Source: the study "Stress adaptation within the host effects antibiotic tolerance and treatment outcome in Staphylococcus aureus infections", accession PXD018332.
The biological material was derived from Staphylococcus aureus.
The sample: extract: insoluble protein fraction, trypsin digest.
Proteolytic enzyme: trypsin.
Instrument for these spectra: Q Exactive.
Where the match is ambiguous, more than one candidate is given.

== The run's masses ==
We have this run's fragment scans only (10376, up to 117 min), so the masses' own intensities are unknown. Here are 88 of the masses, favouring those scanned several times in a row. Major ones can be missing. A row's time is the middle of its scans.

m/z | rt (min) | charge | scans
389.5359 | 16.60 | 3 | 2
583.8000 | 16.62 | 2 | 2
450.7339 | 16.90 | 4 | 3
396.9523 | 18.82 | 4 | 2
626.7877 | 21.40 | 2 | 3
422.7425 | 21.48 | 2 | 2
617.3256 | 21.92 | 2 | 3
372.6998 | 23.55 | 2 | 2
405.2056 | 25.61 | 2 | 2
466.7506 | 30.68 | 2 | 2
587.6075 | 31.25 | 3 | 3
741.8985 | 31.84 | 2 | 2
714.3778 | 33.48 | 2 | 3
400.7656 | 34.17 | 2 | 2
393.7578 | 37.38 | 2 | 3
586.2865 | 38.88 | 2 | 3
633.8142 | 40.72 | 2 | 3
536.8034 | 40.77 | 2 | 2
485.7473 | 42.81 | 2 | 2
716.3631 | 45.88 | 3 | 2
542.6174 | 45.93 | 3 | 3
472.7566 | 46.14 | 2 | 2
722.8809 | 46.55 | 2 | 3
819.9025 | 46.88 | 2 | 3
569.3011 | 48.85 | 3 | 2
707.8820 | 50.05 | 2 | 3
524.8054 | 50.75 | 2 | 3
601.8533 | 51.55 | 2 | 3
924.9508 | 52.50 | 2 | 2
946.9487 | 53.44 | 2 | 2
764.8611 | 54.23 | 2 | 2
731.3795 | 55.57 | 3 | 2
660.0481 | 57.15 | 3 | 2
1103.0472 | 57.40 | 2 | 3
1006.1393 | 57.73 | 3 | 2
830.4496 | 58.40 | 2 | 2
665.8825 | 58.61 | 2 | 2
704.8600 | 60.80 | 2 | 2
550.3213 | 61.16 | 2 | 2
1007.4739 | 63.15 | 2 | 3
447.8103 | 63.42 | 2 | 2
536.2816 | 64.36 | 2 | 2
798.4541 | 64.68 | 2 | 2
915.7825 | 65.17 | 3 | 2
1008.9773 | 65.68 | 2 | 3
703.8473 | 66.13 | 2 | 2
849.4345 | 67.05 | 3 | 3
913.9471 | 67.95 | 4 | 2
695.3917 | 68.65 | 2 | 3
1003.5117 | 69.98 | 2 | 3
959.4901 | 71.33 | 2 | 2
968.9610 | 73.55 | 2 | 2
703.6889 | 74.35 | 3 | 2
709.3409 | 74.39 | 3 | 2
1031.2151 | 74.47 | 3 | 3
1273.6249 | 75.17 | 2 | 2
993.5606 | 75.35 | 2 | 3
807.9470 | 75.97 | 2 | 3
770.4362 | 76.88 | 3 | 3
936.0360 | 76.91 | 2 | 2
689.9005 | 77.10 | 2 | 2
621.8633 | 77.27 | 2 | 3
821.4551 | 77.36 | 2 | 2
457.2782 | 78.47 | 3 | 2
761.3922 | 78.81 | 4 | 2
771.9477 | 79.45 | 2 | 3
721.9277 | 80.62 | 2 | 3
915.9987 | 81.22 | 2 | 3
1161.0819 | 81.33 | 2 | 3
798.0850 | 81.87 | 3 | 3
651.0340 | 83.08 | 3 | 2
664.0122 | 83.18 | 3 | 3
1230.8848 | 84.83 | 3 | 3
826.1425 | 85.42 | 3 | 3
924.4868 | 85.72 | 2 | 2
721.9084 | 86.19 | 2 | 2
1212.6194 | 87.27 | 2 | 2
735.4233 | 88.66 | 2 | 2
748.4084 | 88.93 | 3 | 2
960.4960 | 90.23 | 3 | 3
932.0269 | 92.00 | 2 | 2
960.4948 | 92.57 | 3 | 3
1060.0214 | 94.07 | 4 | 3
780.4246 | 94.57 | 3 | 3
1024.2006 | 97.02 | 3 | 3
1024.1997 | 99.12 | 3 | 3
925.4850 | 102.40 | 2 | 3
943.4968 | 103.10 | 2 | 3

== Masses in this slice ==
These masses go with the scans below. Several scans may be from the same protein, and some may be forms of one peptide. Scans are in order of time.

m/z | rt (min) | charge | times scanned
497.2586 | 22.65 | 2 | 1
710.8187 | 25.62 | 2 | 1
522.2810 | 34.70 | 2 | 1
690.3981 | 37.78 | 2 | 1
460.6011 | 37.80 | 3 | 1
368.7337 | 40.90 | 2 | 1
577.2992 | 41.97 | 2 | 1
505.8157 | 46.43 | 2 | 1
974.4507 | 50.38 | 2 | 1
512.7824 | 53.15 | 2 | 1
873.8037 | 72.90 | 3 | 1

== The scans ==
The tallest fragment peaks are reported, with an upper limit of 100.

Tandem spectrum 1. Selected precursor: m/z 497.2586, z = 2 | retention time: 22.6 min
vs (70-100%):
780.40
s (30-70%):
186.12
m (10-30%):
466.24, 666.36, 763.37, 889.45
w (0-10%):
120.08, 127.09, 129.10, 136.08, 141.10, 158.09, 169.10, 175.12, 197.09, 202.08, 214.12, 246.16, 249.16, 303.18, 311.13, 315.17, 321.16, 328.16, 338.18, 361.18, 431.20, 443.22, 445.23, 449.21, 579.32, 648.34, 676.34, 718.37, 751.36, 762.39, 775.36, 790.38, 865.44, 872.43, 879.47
Candidates, best first:
1. NVNSIQYR (prob. 0.99)
Protein: NAD kinase (nadK, P65776)
Labelled peaks: imm(Y) = 136.08; y1-NH3 = 158.09; y1 = 175.12; a2 = 186.12; b2-NH3 = 197.09; int(NS) = 202.08; b2 = 214.12; b3-NH3 = 311.13; int(NSI) = 315.17; y2-NH3 = 321.16; b3 = 328.16; y2 = 338.18; int(NSIQ) = 443.22; y3-NH3 = 449.21; y3 = 466.24; y4 = 579.32; y5-H2O = 648.34; y5 = 666.36; y6-H2O = 762.39; y6-NH3 = 763.37; y6 = 780.40; y7 = 879.47

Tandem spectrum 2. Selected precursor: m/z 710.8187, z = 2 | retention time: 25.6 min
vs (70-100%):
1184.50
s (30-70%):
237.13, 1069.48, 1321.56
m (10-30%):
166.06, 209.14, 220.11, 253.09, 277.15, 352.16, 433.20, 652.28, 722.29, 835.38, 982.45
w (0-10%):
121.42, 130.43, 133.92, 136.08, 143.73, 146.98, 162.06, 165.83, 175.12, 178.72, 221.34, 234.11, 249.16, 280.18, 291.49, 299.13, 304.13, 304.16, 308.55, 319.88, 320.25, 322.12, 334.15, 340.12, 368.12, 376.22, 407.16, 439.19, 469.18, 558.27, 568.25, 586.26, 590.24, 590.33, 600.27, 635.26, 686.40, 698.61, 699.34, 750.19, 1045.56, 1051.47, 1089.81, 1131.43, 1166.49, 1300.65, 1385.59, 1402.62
Candidates, best first:
1. VHDSFISSDEER (prob. 0.99)
Protein: NAD kinase (nadK, P65776)
Labelled peaks: y1 = 175.12; a2 = 209.14; b2 = 237.13; int(HD) = 253.09; y2 = 304.16; int(HDS-H2O) = 322.12; b3-H2O = 334.15; int(HDS) = 340.12; b3 = 352.16; y3 = 433.20; b4 = 439.19; a5 = 558.27; b5-H2O = 568.25; b5 = 586.26; y5 = 635.26; y11-H2O(2+) = 652.28; b6 = 699.34; y6 = 722.29; y7 = 835.38; y8 = 982.45; y9-H2O = 1051.47; y9 = 1069.48; y10-H2O = 1166.49; y10 = 1184.50; y11 = 1321.56

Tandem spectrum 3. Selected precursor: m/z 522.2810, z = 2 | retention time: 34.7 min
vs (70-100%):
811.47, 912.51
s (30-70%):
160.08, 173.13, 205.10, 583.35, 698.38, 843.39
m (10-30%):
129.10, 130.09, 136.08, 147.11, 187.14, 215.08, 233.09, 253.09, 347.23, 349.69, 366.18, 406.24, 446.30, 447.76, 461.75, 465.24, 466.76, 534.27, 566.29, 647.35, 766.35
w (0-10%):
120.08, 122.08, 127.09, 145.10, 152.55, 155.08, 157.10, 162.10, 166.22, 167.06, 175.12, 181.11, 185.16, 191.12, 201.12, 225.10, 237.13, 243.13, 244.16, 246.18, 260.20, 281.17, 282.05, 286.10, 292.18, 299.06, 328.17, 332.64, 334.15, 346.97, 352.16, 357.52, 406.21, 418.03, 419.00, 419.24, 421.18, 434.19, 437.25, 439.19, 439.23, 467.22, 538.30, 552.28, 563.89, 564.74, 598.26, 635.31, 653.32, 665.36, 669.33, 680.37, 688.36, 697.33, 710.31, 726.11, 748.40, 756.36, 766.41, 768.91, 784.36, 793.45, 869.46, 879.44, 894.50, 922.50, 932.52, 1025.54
Candidates, best first:
1. MTIDHVSIK (prob. 0.99)
Protein: NAD kinase (nadK, P65776)
Labelled peaks: y1-H2O = 129.10; y1-NH3 = 130.09; y1 = 147.11; int(SI-CO) = 173.13; int(SI) = 201.12; a2 = 205.10; b2-H2O = 215.08; int(DH-CO) = 225.10; b2 = 233.09; int(HV) = 237.13; int(DH) = 253.09; y2 = 260.20; y5(2+) = 292.18; b3-H2O = 328.17; y3 = 347.23; y6(2+) = 349.69; int(DHV) = 352.16; int(IDH) = 366.18; y7(2+) = 406.24; int(HVSI) = 437.25; int(DHVS) = 439.19; y4 = 446.30; y8-H2O(2+) = 447.76; int(IDHV) = 465.24; int(TIDH) = 467.22; y5 = 583.35; b5 = 598.26; a6 = 669.33; y6-H2O = 680.37; b6 = 697.33; y6 = 698.38; b7-H2O = 766.35; b7 = 784.36; y7-H2O = 793.45; y7 = 811.47; b8-H2O = 879.44; y8-H2O = 894.50; y8 = 912.51

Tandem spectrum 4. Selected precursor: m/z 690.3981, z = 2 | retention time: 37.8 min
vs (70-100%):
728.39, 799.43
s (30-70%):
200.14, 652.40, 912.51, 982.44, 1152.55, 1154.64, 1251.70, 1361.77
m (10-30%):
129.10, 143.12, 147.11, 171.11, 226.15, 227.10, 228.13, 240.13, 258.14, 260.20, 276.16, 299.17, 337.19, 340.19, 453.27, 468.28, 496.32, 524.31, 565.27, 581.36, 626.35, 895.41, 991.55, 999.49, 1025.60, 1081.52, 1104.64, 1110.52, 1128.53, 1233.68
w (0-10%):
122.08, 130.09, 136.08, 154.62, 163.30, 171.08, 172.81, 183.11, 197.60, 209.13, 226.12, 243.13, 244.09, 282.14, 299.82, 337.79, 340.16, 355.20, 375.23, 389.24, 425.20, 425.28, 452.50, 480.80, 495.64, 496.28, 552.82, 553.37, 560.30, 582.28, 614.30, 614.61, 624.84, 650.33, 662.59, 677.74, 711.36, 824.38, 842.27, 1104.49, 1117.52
Candidates, best first:
1. KPELLAPAGNLEK (prob. 0.99)
Protein: U32 family peptidase (G0X02_09340, A0A6G4IW88)
Labelled peaks: y1-H2O = 129.10; y1-NH3 = 130.09; y1 = 147.11; int(NL-CO) = 200.14; b2-NH3 = 209.13; int(PAG) = 226.12; b2 = 226.15; int(PE) = 227.10; int(NL) = 228.13; int(APA) = 240.13; int(EL) = 243.13; y2-H2O = 258.14; y2 = 276.16; b3-H2O = 337.19; int(PEL) = 340.19; b3 = 355.20; b7(2+) = 375.23; y3 = 389.24; int(PELL) = 453.27; b4 = 468.28; b10(2+) = 496.28; int(PELLA) = 524.31; b11(2+) = 552.82; a5 = 553.37; y5 = 560.30; b5 = 581.36; int(PAGNLE) = 582.28; y12(2+) = 626.35; b6 = 652.40; y7-NH3 = 711.36; y7 = 728.39; y8 = 799.43; y9 = 912.51; b10 = 991.55; y10 = 1025.60; b11 = 1104.64; y11 = 1154.64; b12 = 1233.68; y12 = 1251.70

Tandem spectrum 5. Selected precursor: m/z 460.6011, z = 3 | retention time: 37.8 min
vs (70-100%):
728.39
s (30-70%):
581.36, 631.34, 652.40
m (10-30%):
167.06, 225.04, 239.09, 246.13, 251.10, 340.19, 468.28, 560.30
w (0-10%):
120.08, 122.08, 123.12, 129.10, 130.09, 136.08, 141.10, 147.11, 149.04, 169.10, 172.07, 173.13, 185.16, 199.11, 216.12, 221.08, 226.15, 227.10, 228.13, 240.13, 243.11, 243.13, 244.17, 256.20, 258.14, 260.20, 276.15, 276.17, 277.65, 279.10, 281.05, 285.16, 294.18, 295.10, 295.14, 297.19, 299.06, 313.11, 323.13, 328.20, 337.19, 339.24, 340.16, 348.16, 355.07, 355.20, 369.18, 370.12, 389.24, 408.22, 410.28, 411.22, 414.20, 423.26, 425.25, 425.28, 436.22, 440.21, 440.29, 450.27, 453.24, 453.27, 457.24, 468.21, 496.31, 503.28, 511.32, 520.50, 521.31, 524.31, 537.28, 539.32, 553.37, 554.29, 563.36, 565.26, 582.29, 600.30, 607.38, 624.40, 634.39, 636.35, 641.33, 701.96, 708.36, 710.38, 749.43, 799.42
Same neutral mass as scan 4, at another charge and at about the same time. The peaks in common include scan 4's b5, b6, y1, y2, y3, y5, y7 and y8.
Candidates, best first:
1. KPELLAPAGNLEK (prob. 0.99)
Protein: U32 family peptidase (G0X02_09340, A0A6G4IW88)
Labelled peaks: y1-H2O = 129.10; y1-NH3 = 130.09; y1 = 147.11; b3-H2O(2+) = 169.10; int(GN) = 172.07; int(PE-CO) = 199.11; b2 = 226.15; int(PE) = 227.10; int(NL) = 228.13; int(APA) = 240.13; int(AGN) = 243.11; int(EL) = 243.13; y2-H2O = 258.14; y2 = 276.15; int(GNL) = 285.16; b3-H2O = 337.19; int(PAGN) = 340.16; int(PEL) = 340.19; b3 = 355.20; y3 = 389.24; int(GNLE) = 414.20; a4 = 440.29; b4-H2O = 450.27; int(PAGNL) = 453.24; int(PELL) = 453.27; b4 = 468.28; y4 = 503.28; int(PELLA) = 524.31; a5 = 553.37; y5 = 560.30; b5-H2O = 563.36; b5 = 581.36; int(PAGNLE) = 582.29; a6 = 624.40; y6 = 631.34; b6-H2O = 634.39; b6 = 652.40; y7-H2O = 710.38; y7 = 728.39; y8 = 799.42

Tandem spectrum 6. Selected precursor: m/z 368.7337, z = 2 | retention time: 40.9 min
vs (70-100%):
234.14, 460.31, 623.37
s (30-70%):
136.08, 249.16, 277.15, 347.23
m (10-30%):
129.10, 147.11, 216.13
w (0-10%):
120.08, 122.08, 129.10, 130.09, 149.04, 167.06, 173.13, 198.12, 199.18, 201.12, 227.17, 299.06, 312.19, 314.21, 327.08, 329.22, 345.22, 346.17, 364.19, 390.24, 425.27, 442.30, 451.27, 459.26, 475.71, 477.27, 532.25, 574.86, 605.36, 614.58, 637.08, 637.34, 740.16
Candidates, best first: unknown

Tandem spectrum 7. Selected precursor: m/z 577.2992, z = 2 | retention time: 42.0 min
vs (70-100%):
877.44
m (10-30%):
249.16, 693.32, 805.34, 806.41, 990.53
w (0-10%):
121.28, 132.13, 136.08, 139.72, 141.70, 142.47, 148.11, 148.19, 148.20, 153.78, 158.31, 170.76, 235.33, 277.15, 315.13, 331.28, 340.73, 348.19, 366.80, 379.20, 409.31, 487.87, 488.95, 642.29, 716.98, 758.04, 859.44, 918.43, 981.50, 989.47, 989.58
Candidates, best first:
1. YLALNEATMK (prob. 0.99)
Protein: NAD kinase (nadK, P65776)
Labelled peaks: imm(Y) = 136.08; a2 = 249.16; b2 = 277.15; int(NEA) = 315.13; b3 = 348.19; y3 = 379.20; y6 = 693.32; y7 = 806.41; y8 = 877.44; b9-H2O = 989.47; y9 = 990.53

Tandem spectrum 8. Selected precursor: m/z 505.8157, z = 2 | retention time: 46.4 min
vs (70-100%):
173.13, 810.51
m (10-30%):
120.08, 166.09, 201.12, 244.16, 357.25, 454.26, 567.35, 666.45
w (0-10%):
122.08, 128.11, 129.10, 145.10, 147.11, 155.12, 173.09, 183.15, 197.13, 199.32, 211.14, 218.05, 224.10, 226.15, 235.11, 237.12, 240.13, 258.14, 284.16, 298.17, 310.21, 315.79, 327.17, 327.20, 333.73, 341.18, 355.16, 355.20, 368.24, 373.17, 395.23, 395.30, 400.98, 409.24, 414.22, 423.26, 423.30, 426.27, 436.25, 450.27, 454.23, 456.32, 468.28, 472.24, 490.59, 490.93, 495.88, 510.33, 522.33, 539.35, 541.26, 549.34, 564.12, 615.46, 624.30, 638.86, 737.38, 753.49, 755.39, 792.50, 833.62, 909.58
Candidates, best first:
1. TVGSPLVLPK (prob. 0.99)
Protein: NAD kinase (nadK, P65776)
Labelled peaks: y1-H2O = 129.10; y1 = 147.11; a2 = 173.13; int(PL-CO) = 183.15; b2 = 201.12; int(PL) = 211.14; y2-H2O = 226.15; b3-H2O = 240.13; y2 = 244.16; b3 = 258.14; int(SPL) = 298.17; int(PLV) = 310.21; b4-H2O = 327.17; y6(2+) = 333.73; int(VGSP) = 341.18; int(GSPL) = 355.20; y3 = 357.25; y7-H2O(2+) = 368.24; int(PLVL) = 423.30; y4 = 456.32; y6 = 666.45; y7 = 753.49; y8-H2O = 792.50; y8 = 810.51; y9 = 909.58

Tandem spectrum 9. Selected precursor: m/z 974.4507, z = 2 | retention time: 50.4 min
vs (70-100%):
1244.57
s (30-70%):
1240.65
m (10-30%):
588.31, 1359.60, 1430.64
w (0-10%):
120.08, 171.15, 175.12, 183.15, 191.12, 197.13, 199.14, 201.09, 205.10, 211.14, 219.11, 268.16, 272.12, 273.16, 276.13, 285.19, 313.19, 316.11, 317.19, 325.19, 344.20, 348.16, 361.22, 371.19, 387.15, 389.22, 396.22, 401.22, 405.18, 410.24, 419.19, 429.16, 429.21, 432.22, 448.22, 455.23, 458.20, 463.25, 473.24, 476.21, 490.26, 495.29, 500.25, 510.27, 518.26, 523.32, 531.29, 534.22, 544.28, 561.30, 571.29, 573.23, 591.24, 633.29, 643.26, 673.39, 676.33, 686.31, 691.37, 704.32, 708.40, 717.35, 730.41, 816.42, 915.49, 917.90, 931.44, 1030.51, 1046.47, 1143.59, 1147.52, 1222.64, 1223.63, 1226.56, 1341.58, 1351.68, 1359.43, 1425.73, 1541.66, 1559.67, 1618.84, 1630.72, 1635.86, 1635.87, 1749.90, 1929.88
Candidates, best first:
1. LGFAEADPTDDVEGVDAAR (prob. 0.99)
Protein: Homoserine dehydrogenase (QU38_13000, A0AA40MI64)
Labelled peaks: imm(F) = 120.08; y1 = 175.12; int(FA-CO) = 191.12; int(AE) = 201.09; int(GF) = 205.10; int(FA) = 219.11; int(AEA) = 272.12; int(GFA) = 276.13; int(EAD) = 316.11; y3 = 317.19; int(FAE) = 348.16; a4 = 361.22; int(AEAD) = 387.15; b4 = 389.22; int(GFAE) = 405.18; int(FAEA) = 419.19; int(DPTD) = 429.16; y4 = 432.22; a5 = 490.26; b5-H2O = 500.25; b5 = 518.26; y5 = 531.29; b6-H2O = 571.29; y6 = 588.31; a7 = 676.33; b7-H2O = 686.31; b7 = 704.32; y7 = 717.35; y8 = 816.42; y18(2+) = 917.90; y9 = 931.44; y10 = 1046.47; y11 = 1147.52; y12-H2O = 1226.56; y12 = 1244.57; y13-H2O = 1341.58; y13 = 1359.60; y14 = 1430.64; y15-H2O = 1541.66; y15 = 1559.67; y16 = 1630.72
Probably co-isolated: VVNPLGQPIDGQGPINTTK, charge 2, m/z 974.53; its peaks: b2 = 199.14; b3 = 313.19; b4 = 410.24; y4 = 463.25; b5 = 523.32; y6 = 673.39; b7 = 708.40; y7 = 730.41; y9 = 915.49; y10 = 1030.51; y12 = 1240.65; y14 = 1425.73; y16 = 1635.86; y17 = 1749.90

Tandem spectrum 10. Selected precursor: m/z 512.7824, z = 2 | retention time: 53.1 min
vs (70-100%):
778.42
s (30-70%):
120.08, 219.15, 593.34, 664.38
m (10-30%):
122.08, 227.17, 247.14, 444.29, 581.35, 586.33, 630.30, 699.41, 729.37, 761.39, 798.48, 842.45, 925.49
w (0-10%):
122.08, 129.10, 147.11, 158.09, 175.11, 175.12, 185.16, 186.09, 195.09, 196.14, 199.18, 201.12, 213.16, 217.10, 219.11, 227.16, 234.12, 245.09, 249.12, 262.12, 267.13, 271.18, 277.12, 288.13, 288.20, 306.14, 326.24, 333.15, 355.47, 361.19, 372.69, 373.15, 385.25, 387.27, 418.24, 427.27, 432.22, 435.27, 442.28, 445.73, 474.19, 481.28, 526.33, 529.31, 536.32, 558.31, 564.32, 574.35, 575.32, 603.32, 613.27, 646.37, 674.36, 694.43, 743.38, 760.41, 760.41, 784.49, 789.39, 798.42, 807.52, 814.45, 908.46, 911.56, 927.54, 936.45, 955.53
Candidates, best first:
1. VFNAGTFLR (prob. 0.99)
Protein: DUF1806 domain-containing protein (yojF, A0A0B4N979)
Labelled peaks: imm(F) = 120.08; y1-NH3 = 158.09; y1 = 175.12; int(NA) = 186.09; a2 = 219.15; int(FN-CO) = 234.12; b2 = 247.14; int(TF) = 249.12; int(FN) = 262.12; y2-NH3 = 271.18; int(GTF-H2O) = 288.13; y2 = 288.20; int(GTF) = 306.14; int(FNA) = 333.15; b3 = 361.19; y3-NH3 = 418.24; b4 = 432.22; y3 = 435.27; y4 = 536.32; y5 = 593.34; y6-H2O = 646.37; y6 = 664.38; y7-H2O = 760.41; y7-NH3 = 761.39; y7 = 778.42; y8-NH3 = 908.46; y8 = 925.49
Probably co-isolated: RPFNDVLLHGLVR, charge 3, m/z 512.63; its peaks: y3 = 387.27; y4 = 444.29; y5 = 581.35; b5 = 630.30; y6 = 694.43; b6 = 729.37; y7 = 807.52; b7 = 842.45; b8 = 955.53

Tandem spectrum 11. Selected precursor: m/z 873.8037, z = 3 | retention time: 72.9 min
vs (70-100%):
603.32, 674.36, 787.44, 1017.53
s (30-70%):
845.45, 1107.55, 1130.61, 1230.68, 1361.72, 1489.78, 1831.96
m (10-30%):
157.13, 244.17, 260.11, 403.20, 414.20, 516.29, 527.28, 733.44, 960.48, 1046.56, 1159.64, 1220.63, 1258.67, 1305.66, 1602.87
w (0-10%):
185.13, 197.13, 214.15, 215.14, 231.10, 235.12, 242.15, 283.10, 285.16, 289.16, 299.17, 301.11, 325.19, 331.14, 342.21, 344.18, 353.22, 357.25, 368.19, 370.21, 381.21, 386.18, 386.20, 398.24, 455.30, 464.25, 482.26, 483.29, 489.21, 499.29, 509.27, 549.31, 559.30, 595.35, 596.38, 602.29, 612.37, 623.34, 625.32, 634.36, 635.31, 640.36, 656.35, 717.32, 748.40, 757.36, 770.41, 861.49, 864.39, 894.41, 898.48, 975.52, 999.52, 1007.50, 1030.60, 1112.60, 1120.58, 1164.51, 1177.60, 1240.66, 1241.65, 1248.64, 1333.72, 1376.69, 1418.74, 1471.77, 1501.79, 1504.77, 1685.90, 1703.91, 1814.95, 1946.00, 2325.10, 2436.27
Candidates, best first:
1. ALGGALIHPSLEAMQITEIASINNR (prob. 0.99)
Protein: NAD kinase (nadK, P65776)
Labelled peaks: a2 = 157.13; b2 = 185.13; int(IT-H2O) = 197.13; a3 = 214.15; int(IT) = 215.14; int(TE) = 231.10; int(HP) = 235.12; b3 = 242.15; int(MQ) = 260.11; y2 = 289.16; b4 = 299.17; int(AMQ) = 331.14; a5 = 342.21; int(ITE) = 344.18; b5 = 370.21; y3-NH3 = 386.18; int(ASIN) = 386.20; y3 = 403.20; a6 = 455.30; b6 = 483.29; y9(2+) = 509.27; y4 = 516.29; b7 = 596.38; y5 = 603.32; y6-H2O = 656.35; y6 = 674.36; b8 = 733.44; y7-NH3 = 770.41; y7 = 787.44; y8-H2O = 898.48; y9-H2O = 999.52; y9 = 1017.53; b11 = 1030.60; y10-H2O = 1112.60; y10 = 1130.61; b12 = 1159.64; b13 = 1230.68; y11-H2O = 1240.66; y11-NH3 = 1241.65; y11 = 1258.67; a14 = 1333.72; b14 = 1361.72; b15-H2O = 1471.77; b15 = 1489.78; b16 = 1602.87; b17-H2O = 1685.90; b17 = 1703.91; b18-H2O = 1814.95

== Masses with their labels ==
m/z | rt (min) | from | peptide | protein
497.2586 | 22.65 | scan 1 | NVNSIQYR | nadK
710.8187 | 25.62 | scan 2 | VHDSFISSDEER | nadK
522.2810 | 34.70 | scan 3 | MTIDHVSIK | nadK
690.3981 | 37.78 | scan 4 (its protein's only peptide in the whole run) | KPELLAPAGNLEK | U32 family peptidase (A0A6G4IW88) (rests on one peptide)
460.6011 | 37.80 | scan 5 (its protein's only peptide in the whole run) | KPELLAPAGNLEK | U32 family peptidase (A0A6G4IW88) (rests on one peptide)
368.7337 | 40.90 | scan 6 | unknown | -
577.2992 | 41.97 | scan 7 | YLALNEATMK | nadK
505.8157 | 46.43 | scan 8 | TVGSPLVLPK | nadK
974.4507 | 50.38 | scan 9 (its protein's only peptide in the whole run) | LGFAEADPTDDVEGVDAAR | Homoserine dehydrogenase (A0AA40MI64) (rests on one peptide)
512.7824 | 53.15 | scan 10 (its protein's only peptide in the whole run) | VFNAGTFLR | yojF (rests on one peptide)
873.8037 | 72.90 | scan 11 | ALGGALIHPSLEAMQITEIASINNR | nadK

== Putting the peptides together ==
- Scans 1, 2, 3, 7, 8 and 11: 6 peptides of NAD kinase (nadK, P65776). These scans cover residues 118-127, 167-191, 195-204, 220-228, 231-238 and 258-269 of its 269 residues.